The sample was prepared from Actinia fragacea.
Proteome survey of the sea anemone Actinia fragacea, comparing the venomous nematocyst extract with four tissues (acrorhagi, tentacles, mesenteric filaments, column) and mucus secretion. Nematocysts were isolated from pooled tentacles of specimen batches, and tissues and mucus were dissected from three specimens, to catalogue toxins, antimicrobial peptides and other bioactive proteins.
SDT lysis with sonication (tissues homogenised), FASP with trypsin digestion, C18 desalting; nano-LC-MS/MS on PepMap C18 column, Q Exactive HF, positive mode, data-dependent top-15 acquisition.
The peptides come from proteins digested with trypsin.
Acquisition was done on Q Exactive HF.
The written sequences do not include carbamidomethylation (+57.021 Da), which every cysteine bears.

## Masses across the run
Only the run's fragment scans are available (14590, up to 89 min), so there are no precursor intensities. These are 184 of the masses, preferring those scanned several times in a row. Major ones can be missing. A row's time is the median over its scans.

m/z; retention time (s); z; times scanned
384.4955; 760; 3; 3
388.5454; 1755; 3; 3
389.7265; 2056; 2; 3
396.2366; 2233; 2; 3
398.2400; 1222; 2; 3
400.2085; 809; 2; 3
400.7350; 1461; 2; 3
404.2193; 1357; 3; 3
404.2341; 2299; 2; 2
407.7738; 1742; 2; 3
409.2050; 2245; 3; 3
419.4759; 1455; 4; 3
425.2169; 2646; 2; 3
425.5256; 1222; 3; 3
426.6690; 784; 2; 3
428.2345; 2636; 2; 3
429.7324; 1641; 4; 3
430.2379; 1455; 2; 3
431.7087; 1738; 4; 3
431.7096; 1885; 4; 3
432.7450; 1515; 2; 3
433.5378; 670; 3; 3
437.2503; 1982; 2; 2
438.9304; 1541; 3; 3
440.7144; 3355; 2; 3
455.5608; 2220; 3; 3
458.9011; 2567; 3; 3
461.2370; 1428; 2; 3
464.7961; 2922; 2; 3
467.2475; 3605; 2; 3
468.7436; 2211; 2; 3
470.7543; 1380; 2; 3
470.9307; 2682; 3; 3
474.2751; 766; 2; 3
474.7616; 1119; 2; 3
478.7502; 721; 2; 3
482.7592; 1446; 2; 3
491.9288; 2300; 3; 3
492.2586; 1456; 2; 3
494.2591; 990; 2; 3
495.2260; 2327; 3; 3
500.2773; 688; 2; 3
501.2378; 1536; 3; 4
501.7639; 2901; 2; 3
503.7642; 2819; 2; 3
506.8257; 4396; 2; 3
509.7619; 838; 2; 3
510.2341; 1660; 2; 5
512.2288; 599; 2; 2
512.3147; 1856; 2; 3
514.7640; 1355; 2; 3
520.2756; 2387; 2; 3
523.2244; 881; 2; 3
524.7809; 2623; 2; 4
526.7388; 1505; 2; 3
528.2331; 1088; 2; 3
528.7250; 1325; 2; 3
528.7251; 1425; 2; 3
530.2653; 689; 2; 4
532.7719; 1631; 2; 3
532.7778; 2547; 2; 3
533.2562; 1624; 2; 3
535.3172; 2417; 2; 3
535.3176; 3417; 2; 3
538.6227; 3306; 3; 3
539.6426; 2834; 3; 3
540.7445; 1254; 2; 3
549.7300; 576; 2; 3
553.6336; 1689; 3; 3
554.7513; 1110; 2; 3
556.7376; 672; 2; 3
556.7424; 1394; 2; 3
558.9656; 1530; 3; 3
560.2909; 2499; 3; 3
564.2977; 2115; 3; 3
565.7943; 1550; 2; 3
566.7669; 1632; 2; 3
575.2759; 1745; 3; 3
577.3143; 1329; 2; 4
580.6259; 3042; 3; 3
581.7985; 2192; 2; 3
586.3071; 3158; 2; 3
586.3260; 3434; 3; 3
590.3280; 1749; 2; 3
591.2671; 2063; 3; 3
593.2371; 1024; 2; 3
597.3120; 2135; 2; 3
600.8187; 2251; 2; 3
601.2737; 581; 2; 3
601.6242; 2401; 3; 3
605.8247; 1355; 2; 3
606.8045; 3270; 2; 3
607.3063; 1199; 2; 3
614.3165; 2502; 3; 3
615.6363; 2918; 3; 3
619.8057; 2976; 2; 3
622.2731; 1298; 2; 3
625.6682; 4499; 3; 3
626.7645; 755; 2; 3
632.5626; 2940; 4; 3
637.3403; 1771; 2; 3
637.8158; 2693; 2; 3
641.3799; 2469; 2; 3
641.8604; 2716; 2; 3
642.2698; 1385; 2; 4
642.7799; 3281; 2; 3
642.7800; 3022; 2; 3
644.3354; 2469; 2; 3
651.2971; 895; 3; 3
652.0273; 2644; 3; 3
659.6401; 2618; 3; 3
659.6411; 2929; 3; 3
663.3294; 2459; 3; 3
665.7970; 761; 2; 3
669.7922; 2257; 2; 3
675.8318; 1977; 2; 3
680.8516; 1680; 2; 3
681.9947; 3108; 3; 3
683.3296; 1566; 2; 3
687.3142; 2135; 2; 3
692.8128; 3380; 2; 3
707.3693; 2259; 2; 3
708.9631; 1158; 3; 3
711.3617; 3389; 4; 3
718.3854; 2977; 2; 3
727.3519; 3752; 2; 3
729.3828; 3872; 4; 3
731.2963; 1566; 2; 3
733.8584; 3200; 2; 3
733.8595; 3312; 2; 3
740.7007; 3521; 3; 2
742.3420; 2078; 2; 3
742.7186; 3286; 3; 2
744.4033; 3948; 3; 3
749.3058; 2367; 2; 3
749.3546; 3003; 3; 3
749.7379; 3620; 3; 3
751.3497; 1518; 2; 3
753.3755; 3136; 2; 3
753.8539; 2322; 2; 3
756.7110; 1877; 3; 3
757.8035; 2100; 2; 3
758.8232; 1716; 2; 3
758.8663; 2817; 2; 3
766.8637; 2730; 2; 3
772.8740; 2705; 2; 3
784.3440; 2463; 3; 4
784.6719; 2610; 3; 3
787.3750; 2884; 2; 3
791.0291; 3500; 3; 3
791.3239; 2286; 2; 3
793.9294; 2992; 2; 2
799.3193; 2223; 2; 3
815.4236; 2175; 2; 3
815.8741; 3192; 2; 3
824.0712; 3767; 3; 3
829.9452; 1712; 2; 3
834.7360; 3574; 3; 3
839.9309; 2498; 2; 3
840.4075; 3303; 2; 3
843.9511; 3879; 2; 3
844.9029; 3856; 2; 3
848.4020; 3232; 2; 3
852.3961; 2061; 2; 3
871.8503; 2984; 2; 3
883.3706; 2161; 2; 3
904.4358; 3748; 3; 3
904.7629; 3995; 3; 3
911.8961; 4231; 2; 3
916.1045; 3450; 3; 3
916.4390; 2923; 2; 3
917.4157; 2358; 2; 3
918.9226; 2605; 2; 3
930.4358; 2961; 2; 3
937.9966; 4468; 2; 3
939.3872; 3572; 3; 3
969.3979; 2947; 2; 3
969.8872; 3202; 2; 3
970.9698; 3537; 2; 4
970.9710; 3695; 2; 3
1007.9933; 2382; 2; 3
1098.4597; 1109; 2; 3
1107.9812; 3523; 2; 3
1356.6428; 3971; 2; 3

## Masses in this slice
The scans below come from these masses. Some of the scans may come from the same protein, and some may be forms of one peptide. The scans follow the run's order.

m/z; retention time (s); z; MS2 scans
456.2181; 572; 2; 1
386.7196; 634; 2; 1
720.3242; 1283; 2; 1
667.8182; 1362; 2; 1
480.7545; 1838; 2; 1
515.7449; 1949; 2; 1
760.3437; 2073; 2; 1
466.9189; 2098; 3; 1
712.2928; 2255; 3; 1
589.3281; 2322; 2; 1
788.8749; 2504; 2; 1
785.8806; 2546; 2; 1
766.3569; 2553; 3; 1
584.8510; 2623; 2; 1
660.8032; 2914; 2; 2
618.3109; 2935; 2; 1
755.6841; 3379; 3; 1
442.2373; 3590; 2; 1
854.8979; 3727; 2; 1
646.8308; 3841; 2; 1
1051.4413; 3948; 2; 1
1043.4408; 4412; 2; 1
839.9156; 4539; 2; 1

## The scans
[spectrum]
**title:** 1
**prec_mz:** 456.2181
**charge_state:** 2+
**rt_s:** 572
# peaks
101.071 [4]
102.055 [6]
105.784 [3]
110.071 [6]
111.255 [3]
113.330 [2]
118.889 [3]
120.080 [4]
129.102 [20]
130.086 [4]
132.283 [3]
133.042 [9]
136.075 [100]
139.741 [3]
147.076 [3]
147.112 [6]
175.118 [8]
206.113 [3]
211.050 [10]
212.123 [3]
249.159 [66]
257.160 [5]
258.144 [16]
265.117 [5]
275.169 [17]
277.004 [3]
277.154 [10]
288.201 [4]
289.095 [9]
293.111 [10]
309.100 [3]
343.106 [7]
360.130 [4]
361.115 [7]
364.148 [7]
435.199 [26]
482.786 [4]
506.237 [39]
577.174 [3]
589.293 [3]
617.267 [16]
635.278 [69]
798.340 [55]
Peak annotations:
101.07	immonium Q
102.06	immonium E
129.10	y(1)-H2O+
130.09	y(1)-NH3+
133.04	immonium C(cam)
136.08	immonium Y
147.11	y(1)+
249.16	a(2)+
257.16	y(2)-H2O+
258.14	y(2)-NH3+
265.12	YE-CO internal
275.17	y(2)+
277.15	b(2)+
289.10	CQ internal
293.11	YE internal
343.11	EAC-H2O internal
360.13	ACQ internal
361.12	EAC internal
364.15	YEA internal
435.20	y(3)+
506.24	y(4)+
617.27	y(5)-H2O+
635.28	y(5)+
798.34	y(6)+
Candidate: IYEACQK
Certainty: 99%
Could also be: n/a

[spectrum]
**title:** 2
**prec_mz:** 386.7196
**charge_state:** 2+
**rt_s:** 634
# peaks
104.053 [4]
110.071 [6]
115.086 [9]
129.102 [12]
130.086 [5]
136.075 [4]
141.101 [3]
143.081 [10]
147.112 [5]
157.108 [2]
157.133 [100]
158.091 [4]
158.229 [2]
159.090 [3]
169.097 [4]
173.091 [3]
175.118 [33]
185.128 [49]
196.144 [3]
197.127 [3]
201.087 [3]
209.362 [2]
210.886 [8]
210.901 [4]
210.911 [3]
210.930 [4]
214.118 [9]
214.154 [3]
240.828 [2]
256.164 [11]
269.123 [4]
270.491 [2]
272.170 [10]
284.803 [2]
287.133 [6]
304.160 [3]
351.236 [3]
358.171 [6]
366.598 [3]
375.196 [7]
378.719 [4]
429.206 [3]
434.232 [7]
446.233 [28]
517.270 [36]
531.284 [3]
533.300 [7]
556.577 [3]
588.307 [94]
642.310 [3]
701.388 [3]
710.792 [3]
Peak annotations:
115.09	AA-CO internal
143.08	AA internal
157.11	y(1)-H2O+
157.13	a(2)+
158.09	y(1)-NH3+
173.09	AE-CO internal
175.12	y(1)+
185.13	b(2)+
201.09	AE internal
214.12	AAA internal
256.16	b(3)+
287.13	y(2)-NH3+
304.16	y(2)+
358.17	y(3)-NH3+
375.20	y(3)+
429.21	y(4)-NH3+
446.23	y(4)+
517.27	y(5)+
588.31	y(6)+
701.39	y(7)+
Candidate: ALAAAAER
Certainty: 99%
Could also be: n/a

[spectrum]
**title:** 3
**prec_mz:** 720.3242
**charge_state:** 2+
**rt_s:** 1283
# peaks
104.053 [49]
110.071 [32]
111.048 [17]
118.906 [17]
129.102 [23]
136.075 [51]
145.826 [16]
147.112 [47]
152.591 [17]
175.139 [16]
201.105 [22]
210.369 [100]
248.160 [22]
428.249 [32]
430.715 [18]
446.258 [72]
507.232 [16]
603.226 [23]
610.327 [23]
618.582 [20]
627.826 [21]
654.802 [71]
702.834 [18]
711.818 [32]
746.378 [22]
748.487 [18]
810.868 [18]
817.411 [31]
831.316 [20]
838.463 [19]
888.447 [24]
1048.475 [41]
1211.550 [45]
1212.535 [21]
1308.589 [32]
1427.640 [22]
Peak annotations:
104.05	immonium M
110.07	immonium H
129.10	y(1)-H2O+
136.08	immonium Y
147.11	y(1)+
201.11	a(2)+
248.16	y(2)+
428.25	y(4)-H2O+
446.26	y(4)+
654.80	y(11)++
711.82	precursor-NH3++
746.38	y(6)+
817.41	y(7)+
831.32	b(7)+
888.45	y(8)+
1048.48	y(9)+
1211.55	y(10)+
1308.59	y(11)+
Candidate: MPYCAAHYPTTK
Certainty: 99%
Could also be: n/a

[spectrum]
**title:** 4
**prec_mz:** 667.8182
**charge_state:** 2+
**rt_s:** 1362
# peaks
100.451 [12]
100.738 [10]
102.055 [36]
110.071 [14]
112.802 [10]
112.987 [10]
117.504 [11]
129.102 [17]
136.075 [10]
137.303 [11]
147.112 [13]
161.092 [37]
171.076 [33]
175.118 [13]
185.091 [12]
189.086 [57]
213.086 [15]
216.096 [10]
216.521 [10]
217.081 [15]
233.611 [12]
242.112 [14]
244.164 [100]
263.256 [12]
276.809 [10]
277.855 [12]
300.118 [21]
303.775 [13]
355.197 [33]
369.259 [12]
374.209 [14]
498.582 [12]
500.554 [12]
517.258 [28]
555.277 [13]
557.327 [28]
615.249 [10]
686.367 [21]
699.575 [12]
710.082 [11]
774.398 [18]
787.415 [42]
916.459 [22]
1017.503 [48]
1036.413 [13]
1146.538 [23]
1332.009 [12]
Peak annotations:
102.06	immonium E
129.10	y(1)-H2O+
147.11	y(1)+
161.09	a(2)+
171.08	b(2)-H2O+
189.09	b(2)+
217.08	SE internal
244.16	y(2)+
300.12	b(3)-H2O+
355.20	y(3)-H2O+
557.33	y(5)+
686.37	y(6)+
787.42	y(7)+
916.46	y(8)+
1017.50	y(9)+
1146.54	y(10)+
Candidate: TSETETEALEPK
Certainty: 99%
Could also be: n/a

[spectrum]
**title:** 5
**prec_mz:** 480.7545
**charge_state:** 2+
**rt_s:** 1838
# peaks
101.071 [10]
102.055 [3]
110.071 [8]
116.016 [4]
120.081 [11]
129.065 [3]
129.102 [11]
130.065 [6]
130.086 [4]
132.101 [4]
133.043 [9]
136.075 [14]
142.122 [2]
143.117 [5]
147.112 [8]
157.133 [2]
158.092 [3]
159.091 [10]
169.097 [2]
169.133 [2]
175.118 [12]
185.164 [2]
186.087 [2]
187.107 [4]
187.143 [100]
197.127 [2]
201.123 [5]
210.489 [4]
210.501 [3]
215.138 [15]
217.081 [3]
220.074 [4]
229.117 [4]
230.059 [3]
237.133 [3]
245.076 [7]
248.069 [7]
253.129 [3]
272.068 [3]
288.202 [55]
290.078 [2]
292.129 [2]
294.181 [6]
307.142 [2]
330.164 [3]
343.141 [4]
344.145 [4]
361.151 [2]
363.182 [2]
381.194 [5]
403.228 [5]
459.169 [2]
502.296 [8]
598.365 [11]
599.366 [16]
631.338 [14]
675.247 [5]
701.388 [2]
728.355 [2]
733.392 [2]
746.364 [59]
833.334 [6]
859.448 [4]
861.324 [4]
Peak annotations:
102.06	immonium E
158.09	y(1)-NH3+
175.12	y(1)+
187.14	a(2)+
197.13	b(2)-H2O+
201.12	LD-CO internal
215.14	b(2)+
217.08	DE-CO internal
229.12	LD internal
245.08	DE internal
288.20	y(2)+
330.16	b(3)+
344.15	DEV internal
403.23	y(3)+
459.17	DEVD internal
502.30	y(4)+
631.34	y(5)+
728.36	y(6)-H2O+
746.36	y(6)+
859.45	y(7)+
Candidate: TLDEVDLR
Certainty: 99%
Could also be: n/a

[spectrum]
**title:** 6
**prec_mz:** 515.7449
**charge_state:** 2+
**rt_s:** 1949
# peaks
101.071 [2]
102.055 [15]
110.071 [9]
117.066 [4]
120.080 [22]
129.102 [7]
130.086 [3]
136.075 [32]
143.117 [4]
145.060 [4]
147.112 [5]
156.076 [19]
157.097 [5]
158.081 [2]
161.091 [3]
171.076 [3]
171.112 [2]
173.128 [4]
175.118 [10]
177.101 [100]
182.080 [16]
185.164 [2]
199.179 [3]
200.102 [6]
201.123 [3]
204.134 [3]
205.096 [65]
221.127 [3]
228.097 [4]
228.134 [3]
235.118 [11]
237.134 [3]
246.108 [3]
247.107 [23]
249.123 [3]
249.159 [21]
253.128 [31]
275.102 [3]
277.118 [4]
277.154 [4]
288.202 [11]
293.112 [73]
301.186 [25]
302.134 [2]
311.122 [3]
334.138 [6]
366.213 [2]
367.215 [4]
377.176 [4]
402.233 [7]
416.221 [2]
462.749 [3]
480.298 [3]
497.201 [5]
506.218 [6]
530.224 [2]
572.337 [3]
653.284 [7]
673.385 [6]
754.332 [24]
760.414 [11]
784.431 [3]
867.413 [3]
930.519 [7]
Peak annotations:
102.06	immonium E
120.08	immonium F
136.08	immonium Y
175.12	y(1)+
249.16	a(2)+
277.15	b(2)+
377.18	y(3)+
506.22	y(4)+
653.28	y(5)+
754.33	y(6)+
867.41	y(7)+
Candidate: YLTFESDR
Certainty: 99%
Could also be: n/a

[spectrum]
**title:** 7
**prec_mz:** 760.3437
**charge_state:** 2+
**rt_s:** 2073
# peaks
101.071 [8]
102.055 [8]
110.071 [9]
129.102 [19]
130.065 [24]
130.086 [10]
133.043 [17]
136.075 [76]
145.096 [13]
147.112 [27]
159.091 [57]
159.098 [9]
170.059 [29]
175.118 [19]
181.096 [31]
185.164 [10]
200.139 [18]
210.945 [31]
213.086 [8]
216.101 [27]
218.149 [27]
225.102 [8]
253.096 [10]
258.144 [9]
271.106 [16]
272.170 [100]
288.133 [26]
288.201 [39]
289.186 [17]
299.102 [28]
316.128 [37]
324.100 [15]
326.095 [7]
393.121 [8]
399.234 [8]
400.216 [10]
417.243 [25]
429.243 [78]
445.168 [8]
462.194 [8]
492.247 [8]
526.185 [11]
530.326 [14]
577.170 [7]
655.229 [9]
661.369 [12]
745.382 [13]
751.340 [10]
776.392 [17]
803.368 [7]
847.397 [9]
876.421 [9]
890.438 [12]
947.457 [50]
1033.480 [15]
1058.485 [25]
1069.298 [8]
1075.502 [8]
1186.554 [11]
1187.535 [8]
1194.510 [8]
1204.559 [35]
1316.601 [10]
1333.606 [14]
Peak annotations:
101.07	immonium Q
102.06	immonium E
129.10	y(1)-H2O+
130.09	y(1)-NH3+
147.11	y(1)+
159.09	immonium W
200.14	y(2)-H2O+
218.15	y(2)+
288.13	a(2)+
289.19	y(3)+
316.13	b(2)+
399.23	y(4)-H2O+
400.22	y(4)-NH3+
417.24	y(4)+
445.17	b(3)+
530.33	y(5)+
661.37	y(6)+
751.34	precursor-H2O++
776.39	y(7)+
890.44	y(8)+
947.46	y(9)+
1058.49	y(10)-NH3+
1075.50	y(10)+
1186.55	y(11)-H2O+
1187.54	y(11)-NH3+
1204.56	y(11)+
1333.61	y(12)+
Candidate: WEEQGNDMIQAAK
Certainty: 99%
Could also be: n/a

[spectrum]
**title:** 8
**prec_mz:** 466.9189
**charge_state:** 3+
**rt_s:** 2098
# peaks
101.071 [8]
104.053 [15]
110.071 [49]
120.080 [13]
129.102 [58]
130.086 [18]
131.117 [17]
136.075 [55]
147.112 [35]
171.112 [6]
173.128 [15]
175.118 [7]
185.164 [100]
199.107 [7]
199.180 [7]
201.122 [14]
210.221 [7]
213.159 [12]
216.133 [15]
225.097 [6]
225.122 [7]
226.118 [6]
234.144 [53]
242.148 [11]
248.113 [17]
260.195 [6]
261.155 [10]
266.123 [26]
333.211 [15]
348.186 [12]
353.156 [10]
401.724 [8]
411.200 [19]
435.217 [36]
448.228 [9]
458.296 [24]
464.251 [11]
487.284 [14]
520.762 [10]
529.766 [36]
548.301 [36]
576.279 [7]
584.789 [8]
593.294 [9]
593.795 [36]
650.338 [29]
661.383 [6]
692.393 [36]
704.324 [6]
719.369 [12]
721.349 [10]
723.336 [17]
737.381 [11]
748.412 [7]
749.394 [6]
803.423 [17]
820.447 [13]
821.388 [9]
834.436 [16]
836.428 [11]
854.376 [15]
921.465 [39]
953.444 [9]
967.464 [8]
Peak annotations:
101.07	immonium Q
104.05	immonium M
110.07	immonium H
129.10	y(1)-H2O+
130.09	y(1)-NH3+
147.11	y(1)+
171.11	IG internal
173.13	SL-CO internal
185.16	a(2)+
201.12	SL internal
213.16	b(2)+
216.13	y(2)-H2O+
225.10	HS internal
234.14	y(2)+
242.15	LQ internal
266.12	GAH internal
333.21	y(3)+
353.16	GAHS internal
464.25	y(4)+
520.76	y(9)-H2O++
529.77	y(9)++
584.79	y(11)-H2O++
593.29	y(5)+
593.80	y(11)++
650.34	y(12)++
704.32	y(6)-NH3+
721.35	y(6)+
834.44	y(7)+
921.47	y(8)+
Candidate: VIGAHSLQEMVSK
Certainty: 99%
Could also be: n/a

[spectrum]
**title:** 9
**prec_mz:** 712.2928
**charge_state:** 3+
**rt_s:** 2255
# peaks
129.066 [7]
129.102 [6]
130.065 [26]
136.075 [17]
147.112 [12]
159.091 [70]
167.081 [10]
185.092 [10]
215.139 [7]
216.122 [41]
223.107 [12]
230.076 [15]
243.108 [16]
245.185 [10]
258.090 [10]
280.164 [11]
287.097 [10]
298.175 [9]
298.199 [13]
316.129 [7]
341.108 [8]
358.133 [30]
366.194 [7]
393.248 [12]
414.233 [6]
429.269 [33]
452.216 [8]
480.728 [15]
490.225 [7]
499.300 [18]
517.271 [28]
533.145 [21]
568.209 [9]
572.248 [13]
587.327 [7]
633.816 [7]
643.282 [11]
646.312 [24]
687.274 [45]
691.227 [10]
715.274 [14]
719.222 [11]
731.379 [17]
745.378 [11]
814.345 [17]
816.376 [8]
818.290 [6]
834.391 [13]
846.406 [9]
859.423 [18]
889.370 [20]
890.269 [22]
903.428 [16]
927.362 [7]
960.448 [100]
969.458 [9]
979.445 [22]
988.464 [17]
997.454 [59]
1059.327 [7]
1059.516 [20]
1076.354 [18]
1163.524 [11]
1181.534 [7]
Peak annotations:
129.07	b(2)+
129.10	y(1)-H2O+
147.11	y(1)+
159.09	immonium W
230.08	GGD internal
243.11	b(3)+
287.10	GND internal
341.11	b(4)-NH3+
358.13	b(4)+
366.19	y(7)++
393.25	y(3)+
452.22	y(9)++
480.73	y(10)++
533.15	DPCC internal
587.33	y(5)+
719.22	PCCDW internal
731.38	y(7)+
818.29	PCCDWV internal
846.41	y(8)+
889.37	y(16)++
890.27	b(8)+
903.43	y(9)+
960.45	y(10)+
1059.33	b(9)-NH3+
1059.52	y(11)+
1076.35	b(9)+
Candidate: AGNDPCCDWVGGDGSGHFVK
Certainty: 99%
Could also be: n/a

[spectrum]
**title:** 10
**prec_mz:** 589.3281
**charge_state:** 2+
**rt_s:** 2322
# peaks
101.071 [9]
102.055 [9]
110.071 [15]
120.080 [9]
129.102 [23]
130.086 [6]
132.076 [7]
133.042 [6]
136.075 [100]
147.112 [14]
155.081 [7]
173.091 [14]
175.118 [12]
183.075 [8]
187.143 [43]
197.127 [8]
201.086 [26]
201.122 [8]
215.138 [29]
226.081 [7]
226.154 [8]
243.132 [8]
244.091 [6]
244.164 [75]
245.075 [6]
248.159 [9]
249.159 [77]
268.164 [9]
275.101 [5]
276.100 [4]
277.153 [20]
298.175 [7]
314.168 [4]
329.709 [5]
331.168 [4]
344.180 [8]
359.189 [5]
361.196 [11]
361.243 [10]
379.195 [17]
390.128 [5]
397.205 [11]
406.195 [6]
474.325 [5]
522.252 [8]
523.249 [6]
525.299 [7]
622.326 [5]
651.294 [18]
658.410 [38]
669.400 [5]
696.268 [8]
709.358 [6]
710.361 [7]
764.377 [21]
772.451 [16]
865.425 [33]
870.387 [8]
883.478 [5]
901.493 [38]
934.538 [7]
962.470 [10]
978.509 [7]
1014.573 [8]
Peak annotations:
102.06	immonium E
129.10	y(1)-H2O+
130.09	y(1)-NH3+
136.08	immonium Y
147.11	y(1)+
248.16	y(2)+
249.16	a(2)+
277.15	b(2)+
298.18	PSL internal
329.71	y(6)++
361.24	y(3)+
406.20	b(3)+
474.33	y(4)+
658.41	y(6)+
772.45	y(7)+
883.48	y(8)-H2O+
901.49	y(8)+
1014.57	y(9)+
Candidate: YLENPSLLTK
Certainty: 99%
Could also be: n/a

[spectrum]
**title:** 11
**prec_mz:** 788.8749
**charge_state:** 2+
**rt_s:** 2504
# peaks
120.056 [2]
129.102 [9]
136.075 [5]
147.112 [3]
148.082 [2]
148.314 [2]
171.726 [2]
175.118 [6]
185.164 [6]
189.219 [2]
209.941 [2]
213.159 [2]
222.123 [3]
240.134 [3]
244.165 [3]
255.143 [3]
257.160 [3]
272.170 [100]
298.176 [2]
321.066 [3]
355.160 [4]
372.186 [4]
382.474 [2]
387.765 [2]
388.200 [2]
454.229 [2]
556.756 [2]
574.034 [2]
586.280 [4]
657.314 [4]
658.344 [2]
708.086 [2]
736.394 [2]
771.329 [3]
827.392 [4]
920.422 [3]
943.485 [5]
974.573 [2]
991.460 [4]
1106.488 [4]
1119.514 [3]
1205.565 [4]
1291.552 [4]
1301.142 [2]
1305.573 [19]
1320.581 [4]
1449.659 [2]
Peak annotations:
175.12	y(1)+
240.13	b(2)-NH3+
255.14	y(2)-NH3+
257.16	b(2)+
272.17	y(2)+
355.16	b(3)-NH3+
372.19	b(3)+
454.23	b(4)-NH3+
586.28	b(5)+
657.31	b(6)+
658.34	y(6)+
771.33	b(7)-NH3+
920.42	y(8)+
991.46	y(9)+
1106.49	y(10)+
1119.51	b(10)+
1205.57	y(11)+
1305.57	b(12)+
1320.58	y(12)+
Candidate: KQDVDAMMSLADPR
Certainty: 99%
Could also be: n/a

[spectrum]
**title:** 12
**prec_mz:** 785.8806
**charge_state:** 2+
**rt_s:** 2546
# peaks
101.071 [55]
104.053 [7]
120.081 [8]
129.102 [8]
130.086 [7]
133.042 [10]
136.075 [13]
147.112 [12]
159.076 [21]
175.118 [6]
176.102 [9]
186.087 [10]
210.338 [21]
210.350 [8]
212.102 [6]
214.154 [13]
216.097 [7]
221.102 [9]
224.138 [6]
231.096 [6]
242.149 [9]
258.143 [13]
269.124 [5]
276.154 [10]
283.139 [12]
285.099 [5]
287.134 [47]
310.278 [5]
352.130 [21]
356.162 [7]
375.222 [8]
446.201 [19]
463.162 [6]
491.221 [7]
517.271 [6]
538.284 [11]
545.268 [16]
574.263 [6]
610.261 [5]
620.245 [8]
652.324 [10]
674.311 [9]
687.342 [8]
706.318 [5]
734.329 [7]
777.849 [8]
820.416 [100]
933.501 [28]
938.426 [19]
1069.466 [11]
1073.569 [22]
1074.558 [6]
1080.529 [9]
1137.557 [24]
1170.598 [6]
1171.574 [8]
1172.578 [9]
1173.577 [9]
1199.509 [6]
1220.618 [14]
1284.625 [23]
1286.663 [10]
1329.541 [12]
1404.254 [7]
Peak annotations:
101.07	immonium Q
104.05	immonium M
120.08	immonium F
129.10	y(1)-H2O+
130.09	y(1)-NH3+
136.08	immonium Y
147.11	y(1)+
159.08	b(2)+
186.09	GQ internal
258.14	y(2)-H2O+
269.12	b(3)-H2O+
276.15	y(2)+
283.14	PAN internal
287.13	b(3)+
352.13	FGM(ox) internal
375.22	y(3)+
446.20	PANY internal
491.22	b(5)+
538.28	y(4)+
545.27	PANYV internal
574.26	b(6)-CH4SO+
620.25	b(6)-H2O+
652.32	y(5)+
674.31	PANYVE internal
687.34	b(7)-CH4SO+
820.42	y(7)+
933.50	y(8)+
1080.53	y(9)+
1137.56	y(10)+
1220.62	y(11)-CH4SO+
1284.63	y(11)+
Candidate: TGQFGM(ox)IPANYVEK
Certainty: 99%
Could also be: n/a

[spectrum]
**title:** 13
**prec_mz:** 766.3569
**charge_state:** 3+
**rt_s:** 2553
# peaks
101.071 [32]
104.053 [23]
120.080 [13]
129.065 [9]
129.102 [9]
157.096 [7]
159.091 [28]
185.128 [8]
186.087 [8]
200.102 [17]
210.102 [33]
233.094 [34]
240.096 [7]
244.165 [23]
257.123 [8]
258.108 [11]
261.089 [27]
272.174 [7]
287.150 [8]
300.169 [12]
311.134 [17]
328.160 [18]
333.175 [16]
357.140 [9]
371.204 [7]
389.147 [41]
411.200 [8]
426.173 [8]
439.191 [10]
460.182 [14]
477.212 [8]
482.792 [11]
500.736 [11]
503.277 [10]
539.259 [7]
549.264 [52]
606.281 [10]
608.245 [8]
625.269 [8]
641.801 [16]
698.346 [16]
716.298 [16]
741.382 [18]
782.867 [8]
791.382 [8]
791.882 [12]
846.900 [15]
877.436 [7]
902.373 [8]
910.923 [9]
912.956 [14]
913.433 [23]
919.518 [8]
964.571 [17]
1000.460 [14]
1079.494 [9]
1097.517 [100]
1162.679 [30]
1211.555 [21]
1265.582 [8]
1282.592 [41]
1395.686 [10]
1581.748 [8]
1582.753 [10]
Peak annotations:
101.07	immonium Q
104.05	immonium M
129.10	y(1)-H2O+
159.09	immonium W
185.13	LA internal
186.09	AN internal
200.10	QA internal
233.09	a(2)+
240.10	EQ-H2O internal
257.12	QQ internal
258.11	EQ internal
261.09	b(2)+
272.17	WL-CO internal
300.17	WL internal
328.16	QAQ internal
333.18	y(3)+
357.14	PSGD internal
371.20	WLA internal
389.15	b(3)+
460.18	b(4)+
500.74	y(10)++
503.28	y(5)+
549.26	y(11)++
606.28	y(12)++
641.80	y(13)++
698.35	y(14)++
716.30	b(6)+
741.38	y(7)+
782.87	y(15)-NH3++
791.38	y(15)++
791.88	y(15)++ 13C
846.90	y(16)-NH3++
902.37	b(7)+
910.92	y(17)-NH3++
913.43	y(9)+
1000.46	y(10)+
1079.49	y(11)-H2O+
1097.52	y(11)+
1211.56	y(12)+
1265.58	y(13)-NH3+
1282.59	y(13)+
1395.69	y(14)+
1581.75	y(15)+
1582.75	y(15)+ 13C
Candidate: MEQAQQWLANPSGDHTGLGEK
Certainty: 99%
Could also be: n/a

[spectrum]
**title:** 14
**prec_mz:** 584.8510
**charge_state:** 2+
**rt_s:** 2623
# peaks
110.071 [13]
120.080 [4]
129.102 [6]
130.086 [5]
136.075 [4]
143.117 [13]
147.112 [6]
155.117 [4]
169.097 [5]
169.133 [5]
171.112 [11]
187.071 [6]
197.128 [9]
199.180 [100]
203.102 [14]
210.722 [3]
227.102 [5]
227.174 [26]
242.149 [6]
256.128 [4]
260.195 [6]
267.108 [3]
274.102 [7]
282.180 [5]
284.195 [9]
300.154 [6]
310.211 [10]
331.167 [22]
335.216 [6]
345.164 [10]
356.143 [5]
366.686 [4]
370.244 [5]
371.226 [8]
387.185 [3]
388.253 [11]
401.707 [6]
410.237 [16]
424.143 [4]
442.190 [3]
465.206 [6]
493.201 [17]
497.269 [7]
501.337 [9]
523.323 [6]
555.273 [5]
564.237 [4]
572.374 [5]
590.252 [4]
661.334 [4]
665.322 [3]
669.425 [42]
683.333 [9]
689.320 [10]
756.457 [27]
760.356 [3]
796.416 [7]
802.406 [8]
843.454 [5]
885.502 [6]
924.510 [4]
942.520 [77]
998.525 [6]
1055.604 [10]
Peak annotations:
129.10	y(1)-H2O+
130.09	y(1)-NH3+
143.12	LG-CO internal
147.11	y(1)+
169.10	PA internal
171.11	LG internal
187.07	GE internal
199.18	a(2)+
227.17	b(2)+
242.15	LQ internal
256.13	SPA internal
260.20	y(2)+
274.10	GES internal
282.18	PAL internal
284.20	b(3)+
300.15	LGE internal
335.22	y(6)++
370.24	y(3)-H2O+
371.23	y(3)-NH3+
387.19	LGES internal
388.25	y(3)+
410.24	PALQ internal
501.34	y(4)+
523.32	PALQI internal
572.37	y(5)+
669.43	y(6)+
756.46	y(7)+
885.50	y(8)+
924.51	y(9)-H2O+
942.52	y(9)+
1055.60	y(10)+
Candidate: LLGESPALQIK
Certainty: 99%
Could also be: n/a

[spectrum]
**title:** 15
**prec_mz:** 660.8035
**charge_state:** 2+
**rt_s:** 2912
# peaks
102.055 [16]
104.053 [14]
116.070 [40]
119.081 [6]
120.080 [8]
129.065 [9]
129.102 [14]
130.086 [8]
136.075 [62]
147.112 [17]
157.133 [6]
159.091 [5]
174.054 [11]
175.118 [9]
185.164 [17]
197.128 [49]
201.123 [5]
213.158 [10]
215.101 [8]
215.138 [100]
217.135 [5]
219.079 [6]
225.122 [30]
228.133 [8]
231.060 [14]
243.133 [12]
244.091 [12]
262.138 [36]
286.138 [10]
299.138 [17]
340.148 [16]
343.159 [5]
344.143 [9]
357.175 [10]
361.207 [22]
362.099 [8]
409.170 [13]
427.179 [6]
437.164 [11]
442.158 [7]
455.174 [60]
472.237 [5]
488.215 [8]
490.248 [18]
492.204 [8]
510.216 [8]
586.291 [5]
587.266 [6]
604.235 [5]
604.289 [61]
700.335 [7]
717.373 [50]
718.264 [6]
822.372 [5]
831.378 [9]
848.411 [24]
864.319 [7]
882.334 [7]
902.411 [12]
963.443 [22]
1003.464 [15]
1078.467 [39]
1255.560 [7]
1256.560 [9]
Peak annotations:
102.06	a(1)+
104.05	immonium M
129.10	y(1)-H2O+
130.09	y(1)-NH3+
147.11	y(1)+
215.10	VD internal
215.14	a(2)+
225.12	b(2)-H2O+
228.13	IN internal
231.06	DD internal
243.13	b(2)+
244.09	NE internal
262.14	y(2)+
340.15	b(3)-H2O+
343.16	NEV internal
344.14	LDD internal
357.18	INE internal
361.21	y(3)+
362.10	DDM internal
455.17	b(4)-H2O+
472.24	y(4)-H2O+
488.22	MINE internal
490.25	y(4)+
587.27	y(5)-NH3+
604.29	y(5)+
717.37	y(6)+
848.41	y(7)+
963.44	y(8)+
1078.47	y(9)+
Candidate: ELDDMINEVDK
Certainty: 99%
Could also be: n/a

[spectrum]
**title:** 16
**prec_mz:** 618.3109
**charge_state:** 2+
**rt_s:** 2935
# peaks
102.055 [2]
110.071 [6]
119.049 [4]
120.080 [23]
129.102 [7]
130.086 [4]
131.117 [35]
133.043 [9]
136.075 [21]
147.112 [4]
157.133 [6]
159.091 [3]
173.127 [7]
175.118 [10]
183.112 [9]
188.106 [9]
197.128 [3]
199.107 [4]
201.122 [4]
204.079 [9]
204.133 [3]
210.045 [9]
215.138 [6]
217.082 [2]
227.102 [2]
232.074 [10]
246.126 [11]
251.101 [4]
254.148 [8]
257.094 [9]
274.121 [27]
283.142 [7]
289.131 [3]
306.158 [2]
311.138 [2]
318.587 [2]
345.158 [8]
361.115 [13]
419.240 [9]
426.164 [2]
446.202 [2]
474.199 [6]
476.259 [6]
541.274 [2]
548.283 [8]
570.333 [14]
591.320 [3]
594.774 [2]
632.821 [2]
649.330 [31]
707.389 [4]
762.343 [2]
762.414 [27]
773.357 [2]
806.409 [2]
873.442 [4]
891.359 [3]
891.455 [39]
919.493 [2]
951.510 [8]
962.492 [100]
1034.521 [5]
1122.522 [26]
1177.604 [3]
Peak annotations:
102.06	immonium E
133.04	immonium C(cam)
175.12	y(1)+
197.13	IT-H2O internal
204.08	CA-CO internal
215.14	IT internal
232.07	CA internal
246.13	a(2)+
274.12	b(2)+
289.13	y(2)-NH3+
306.16	y(2)+
345.16	b(3)+
361.12	CAE internal
419.24	y(3)+
446.20	a(4)+
474.20	b(4)+
548.28	y(4)+
649.33	y(5)+
762.41	y(6)+
873.44	y(7)-H2O+
891.46	y(7)+
962.49	y(8)+
1122.52	y(9)+
Candidate: ICAEITEIMR
Certainty: 99%
Could also be: n/a

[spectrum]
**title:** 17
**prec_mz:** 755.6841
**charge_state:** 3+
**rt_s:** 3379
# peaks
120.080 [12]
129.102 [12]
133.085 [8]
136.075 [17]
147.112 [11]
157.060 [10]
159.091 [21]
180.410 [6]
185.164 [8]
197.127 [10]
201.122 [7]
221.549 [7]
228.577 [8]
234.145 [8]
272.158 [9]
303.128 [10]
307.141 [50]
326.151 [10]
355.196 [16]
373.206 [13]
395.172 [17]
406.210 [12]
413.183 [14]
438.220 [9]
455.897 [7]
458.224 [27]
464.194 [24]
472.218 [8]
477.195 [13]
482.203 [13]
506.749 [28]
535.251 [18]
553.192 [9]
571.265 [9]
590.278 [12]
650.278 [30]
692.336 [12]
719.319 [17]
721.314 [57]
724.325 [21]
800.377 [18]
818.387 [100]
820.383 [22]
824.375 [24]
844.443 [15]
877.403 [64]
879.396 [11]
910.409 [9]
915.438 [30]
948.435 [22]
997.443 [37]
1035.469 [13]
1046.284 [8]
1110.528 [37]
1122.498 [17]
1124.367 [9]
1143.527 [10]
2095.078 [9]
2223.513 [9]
Peak annotations:
129.10	y(1)-H2O+
136.08	immonium Y
147.11	y(1)+
197.13	b(2)+
303.13	SSAG internal
307.14	y(2)+
326.15	PPM internal
406.21	y(3)+
413.18	PPMS internal
477.20	PTYD internal
535.25	y(4)+
590.28	PTYDL internal
650.28	y(5)+
719.32	PTYDLE internal
721.31	y(6)+
724.33	y(14)++
800.38	b(7)-H2O+
818.39	b(7)+
820.38	y(7)+
877.40	y(8)+
915.44	b(8)+
948.44	y(9)+
1035.47	y(10)+
1122.50	y(11)+
1143.53	b(10)+
Candidate: VPTYDLEPPMSSAGVADEVCK
Certainty: 99%
Could also be: n/a

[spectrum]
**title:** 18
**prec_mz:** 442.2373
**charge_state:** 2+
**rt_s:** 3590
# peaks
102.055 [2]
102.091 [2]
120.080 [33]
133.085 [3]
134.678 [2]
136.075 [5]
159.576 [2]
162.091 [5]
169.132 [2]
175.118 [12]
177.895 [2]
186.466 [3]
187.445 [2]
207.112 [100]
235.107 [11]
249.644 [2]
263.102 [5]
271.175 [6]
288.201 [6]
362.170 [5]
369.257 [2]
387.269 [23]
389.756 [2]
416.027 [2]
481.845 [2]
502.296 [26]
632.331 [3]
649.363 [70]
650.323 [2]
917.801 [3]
Peak annotations:
120.08	immonium F
175.12	y(1)+
207.11	a(2)+
235.11	b(2)+
263.10	FD internal
271.18	y(2)-NH3+
288.20	y(2)+
362.17	FDV internal
369.26	y(3)-H2O+
387.27	y(3)+
502.30	y(4)+
632.33	y(5)-NH3+
649.36	y(5)+
Candidate: SFFDVLR
Certainty: 98%
Could also be: n/a

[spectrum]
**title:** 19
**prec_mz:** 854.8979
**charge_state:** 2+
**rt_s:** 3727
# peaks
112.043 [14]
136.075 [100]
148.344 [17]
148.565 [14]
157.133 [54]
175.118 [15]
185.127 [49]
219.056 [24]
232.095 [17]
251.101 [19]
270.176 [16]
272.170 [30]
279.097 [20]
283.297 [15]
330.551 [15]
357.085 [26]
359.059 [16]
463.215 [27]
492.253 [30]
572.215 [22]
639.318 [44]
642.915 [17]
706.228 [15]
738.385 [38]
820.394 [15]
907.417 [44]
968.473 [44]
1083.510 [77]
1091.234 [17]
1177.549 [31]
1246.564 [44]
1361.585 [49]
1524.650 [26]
Peak annotations:
136.08	immonium Y
157.13	a(2)+
175.12	y(1)+
185.13	b(2)+
251.10	YD-CO internal
272.17	y(2)+
279.10	YD internal
463.22	b(4)+
492.25	y(4)+
639.32	y(5)+
738.39	y(6)+
968.47	y(8)+
1083.51	y(9)+
1246.56	y(10)+
1361.59	y(11)+
1524.65	y(12)+
Candidate: ALYDYDTEVFGYPR
Certainty: 99%
Could also be: n/a

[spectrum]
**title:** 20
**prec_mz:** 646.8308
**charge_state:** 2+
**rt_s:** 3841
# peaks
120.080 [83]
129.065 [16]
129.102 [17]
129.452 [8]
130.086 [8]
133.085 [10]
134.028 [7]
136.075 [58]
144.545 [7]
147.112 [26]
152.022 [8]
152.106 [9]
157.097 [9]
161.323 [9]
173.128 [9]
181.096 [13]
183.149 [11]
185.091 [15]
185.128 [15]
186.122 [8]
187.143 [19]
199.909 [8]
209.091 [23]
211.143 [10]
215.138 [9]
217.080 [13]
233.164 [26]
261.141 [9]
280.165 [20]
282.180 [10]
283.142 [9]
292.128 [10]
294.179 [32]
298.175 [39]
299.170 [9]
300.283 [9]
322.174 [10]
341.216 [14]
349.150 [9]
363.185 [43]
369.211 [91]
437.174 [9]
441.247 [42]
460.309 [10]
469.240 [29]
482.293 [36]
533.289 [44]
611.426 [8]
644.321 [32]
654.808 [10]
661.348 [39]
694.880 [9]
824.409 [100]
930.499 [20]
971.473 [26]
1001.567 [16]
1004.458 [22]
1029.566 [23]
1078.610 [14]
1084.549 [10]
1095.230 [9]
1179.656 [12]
Peak annotations:
120.08	immonium F
129.10	y(1)-H2O+
130.09	y(1)-NH3+
136.08	immonium Y
147.11	y(1)+
181.10	a(2)+
183.15	PL-CO internal
209.09	b(2)+
211.14	PL internal
217.08	SE internal
292.13	YQ internal
294.18	a(3)+
299.17	QGI internal
322.17	b(3)+
349.15	YQG internal
363.19	y(3)+
441.25	a(4)+
469.24	b(4)+
533.29	y(5)+
644.32	y(6)-NH3+
661.35	y(6)+
824.41	y(7)+
971.47	y(8)+
Candidate: (pyro)-QPLFYQGISEK
Certainty: 99%
Could also be: n/a

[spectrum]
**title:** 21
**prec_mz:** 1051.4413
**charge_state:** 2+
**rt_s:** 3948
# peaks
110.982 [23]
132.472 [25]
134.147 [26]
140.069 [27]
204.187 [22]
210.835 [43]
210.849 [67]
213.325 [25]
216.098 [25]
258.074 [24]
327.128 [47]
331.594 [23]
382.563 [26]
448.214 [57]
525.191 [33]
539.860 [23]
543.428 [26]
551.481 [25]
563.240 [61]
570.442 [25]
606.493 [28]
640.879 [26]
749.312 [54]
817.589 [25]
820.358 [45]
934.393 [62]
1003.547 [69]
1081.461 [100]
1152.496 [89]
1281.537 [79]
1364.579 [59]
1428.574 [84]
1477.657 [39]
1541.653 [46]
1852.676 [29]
Peak annotations:
216.10	b(3)+
327.13	b(4)-H2O+
448.21	y(4)+
563.24	y(5)+
749.31	y(6)+
820.36	y(7)+
934.39	y(8)+
1081.46	y(9)+
1152.50	y(10)+
1281.54	y(11)+
1364.58	y(12)-CH4SO+
1428.57	y(12)+
1477.66	y(13)-CH4SO+
1541.65	y(13)+
Candidate: AGSESEIM(ox)EAFNAWDSEGR
Certainty: 99%
Could also be: n/a

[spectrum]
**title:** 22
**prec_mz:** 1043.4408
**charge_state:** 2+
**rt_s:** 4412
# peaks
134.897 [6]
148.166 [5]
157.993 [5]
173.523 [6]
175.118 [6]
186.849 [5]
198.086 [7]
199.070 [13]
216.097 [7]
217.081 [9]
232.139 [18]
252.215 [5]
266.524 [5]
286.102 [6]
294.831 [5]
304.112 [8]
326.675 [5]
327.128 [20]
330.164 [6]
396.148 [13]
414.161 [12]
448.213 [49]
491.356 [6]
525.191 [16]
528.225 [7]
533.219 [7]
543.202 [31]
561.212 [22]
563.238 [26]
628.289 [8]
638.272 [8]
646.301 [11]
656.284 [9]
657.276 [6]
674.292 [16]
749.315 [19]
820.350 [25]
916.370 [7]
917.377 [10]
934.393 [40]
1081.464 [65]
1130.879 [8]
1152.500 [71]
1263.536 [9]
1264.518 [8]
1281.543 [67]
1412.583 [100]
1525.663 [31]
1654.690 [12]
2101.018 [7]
Compared with scan 21, this peptide measures about 16.00 Da lighter. Shared peaks include scan 21's b(3)+, y(4)+, y(5)+, y(6)+, y(7)+, y(9)+ and y(11)+. Shifted by that mass: scan 21's y(12)+ to 1412.58, y(13)+ to 1525.66.
Peak annotations:
175.12	y(1)+
198.09	b(3)-H2O+
199.07	SE-H2O internal
216.10	b(3)+
217.08	SE internal
232.14	y(2)+
286.10	SES-H2O internal
304.11	SES internal
327.13	b(4)-H2O+
330.16	SEI internal
414.16	b(5)-H2O+
448.21	y(4)+
533.22	a(6)+
543.20	b(6)-H2O+
561.21	b(6)+
563.24	y(5)+
646.30	a(7)+
656.28	b(7)-H2O+
674.29	b(7)+
749.32	y(6)+
820.35	y(7)+
916.37	b(9)-H2O+
917.38	y(8)-NH3+
1081.46	y(9)+
1263.54	y(11)-H2O+
1264.52	y(11)-NH3+
1281.54	y(11)+
1412.58	y(12)+
1525.66	y(13)+
Candidate: AGSESEIMEAFNAWDSEGR
Certainty: 99%
Could also be: n/a

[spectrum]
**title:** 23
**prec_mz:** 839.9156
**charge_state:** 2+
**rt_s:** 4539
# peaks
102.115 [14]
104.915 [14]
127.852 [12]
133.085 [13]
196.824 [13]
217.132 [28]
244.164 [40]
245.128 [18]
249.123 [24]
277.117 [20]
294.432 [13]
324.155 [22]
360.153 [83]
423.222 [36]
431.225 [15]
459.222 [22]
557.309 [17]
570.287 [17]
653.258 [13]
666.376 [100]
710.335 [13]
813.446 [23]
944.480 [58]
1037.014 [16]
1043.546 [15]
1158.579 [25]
Peak annotations:
217.13	FP-CO internal
244.16	y(2)+
245.13	FP internal
249.12	a(2)+
277.12	b(2)+
324.16	PPE internal
360.15	PFD internal
423.22	PPEV internal
459.22	PFDV internal
666.38	y(6)+
813.45	y(7)+
944.48	y(8)+
1043.55	y(9)+
1158.58	y(10)+
Candidate: EFPFDVMFPPEVPK
Certainty: 99%
Could also be: n/a

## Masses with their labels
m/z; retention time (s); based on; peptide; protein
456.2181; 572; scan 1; IYEACQK; 2,3-bisphosphoglycerate-independent phosphoglycerate mutase (A0A6P8IKM3)
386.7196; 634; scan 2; ALAAAAER; 2,3-bisphosphoglycerate-independent phosphoglycerate mutase (A0A6P8IKM3)
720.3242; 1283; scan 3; MPYCAAHYPTTK; LIM and SH3 domain protein Lasp-like (A0A6P8IDY0)
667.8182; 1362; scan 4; TSETETEALEPK; Phosphoacetylglucosamine mutase (A0A6P8HDY1)
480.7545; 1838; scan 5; TLDEVDLR; Uncharacterized protein LOC116291145 (A0A6P8HNC1)
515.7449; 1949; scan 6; YLTFESDR; Uncharacterized protein LOC116288498 isoform X1 (A0A6P8HF14)
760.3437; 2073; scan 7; WEEQGNDMIQAAK; Vinculin (A0A6P8HPZ5)
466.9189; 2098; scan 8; VIGAHSLQEMVSK; 6-phosphogluconate dehydrogenase, decarboxylating (A0A6P8IBN0)
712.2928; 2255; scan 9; AGNDPCCDWVGGDGSGHFVK; 6-phosphogluconate dehydrogenase, decarboxylating (A0A6P8IBN0)
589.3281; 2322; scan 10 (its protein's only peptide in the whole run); YLENPSLLTK; Lamina-associated polypeptide 2-like isoform X1 (A0A6P8IGT1) (rests on one peptide)
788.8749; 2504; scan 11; KQDVDAMMSLADPR; Calmodulin-like protein 12 (A0A6P8IVY0)
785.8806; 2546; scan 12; TGQFGM(ox)IPANYVEK; LIM and SH3 domain protein Lasp-like (A0A6P8IDY0)
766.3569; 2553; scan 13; MEQAQQWLANPSGDHTGLGEK; Vinculin (A0A6P8HPZ5)
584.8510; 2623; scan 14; LLGESPALQIK; Tauropine dehydrogenase-like isoform X2 (A0A6P8ID20)
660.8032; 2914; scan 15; ELDDMINEVDK; Calmodulin-like protein 12 (A0A6P8IVY0)
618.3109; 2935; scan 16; ICAEITEIMR; Vinculin (A0A6P8HPZ5)
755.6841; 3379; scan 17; VPTYDLEPPMSSAGVADEVCK; 2,3-bisphosphoglycerate-independent phosphoglycerate mutase (A0A6P8IKM3)
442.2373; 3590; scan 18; SFFDVLR; Uncharacterized protein LOC116288498 isoform X1 (A0A6P8HF14)
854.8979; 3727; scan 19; ALYDYDTEVFGYPR; Uncharacterized protein LOC116291145 (A0A6P8HNC1)
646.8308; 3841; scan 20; (pyro)-QPLFYQGISEK; Tauropine dehydrogenase-like isoform X2 (A0A6P8ID20)
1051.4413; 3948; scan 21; AGSESEIM(ox)EAFNAWDSEGR; Calmodulin-like protein 12 (A0A6P8IVY0)
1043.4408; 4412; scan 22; AGSESEIMEAFNAWDSEGR; Calmodulin-like protein 12 (A0A6P8IVY0)
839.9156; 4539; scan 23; EFPFDVMFPPEVPK; 2,3-bisphosphoglycerate-independent phosphoglycerate mutase (A0A6P8IKM3)

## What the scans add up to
- Scans 1, 2, 17 and 23: 4 peptides of 2,3-bisphosphoglycerate-independent phosphoglycerate mutase (LOC116302246, A0A6P8IKM3, Actinia tenebrosa). These scans cover residues 100-107, 303-316, 367-387 and 430-436 of its 515 residues.
- Scans 3 and 12: 2 peptides of LIM and SH3 domain protein Lasp-like (LOC116300074, A0A6P8IDY0, Actinia tenebrosa). These scans cover residues 50-61 and 226-239 of its 240 residues.
- Scans 5 and 19: 2 peptides of Uncharacterized protein LOC116291145 (LOC116291145, A0A6P8HNC1, Actinia tenebrosa). These scans cover residues 155-176 of its 303 residues.
- Scans 6 and 18: 2 peptides of Uncharacterized protein LOC116288498 isoform X1 (LOC116288498, A0A6P8HF14, Actinia tenebrosa). These scans cover residues 569-576 and 583-589 of its 781 residues.
- Scans 7, 13 and 16: 3 peptides of Vinculin (LOC116293823, A0A6P8HPZ5, Actinia tenebrosa). These scans cover residues 234-243, 386-406 and 817-829 of its 970 residues.
- Scans 8 and 9: 2 peptides of 6-phosphogluconate dehydrogenase, decarboxylating (LOC116298045, A0A6P8IBN0, Actinia tenebrosa). These scans cover residues 54-66 and 166-185 of its 484 residues.
- Scans 11, 15, 21 and 22: 3 peptides of Calmodulin-like protein 12 (LOC116305655, A0A6P8IVY0, Actinia tenebrosa). These scans cover residues 229-239, 260-278 and 299-312 of its 327 residues.
- Scans 14 and 20: 2 peptides of Tauropine dehydrogenase-like isoform X2 (LOC116298751, A0A6P8ID20, Actinia tenebrosa). These scans cover residues 192-202 and 236-246 of its 403 residues.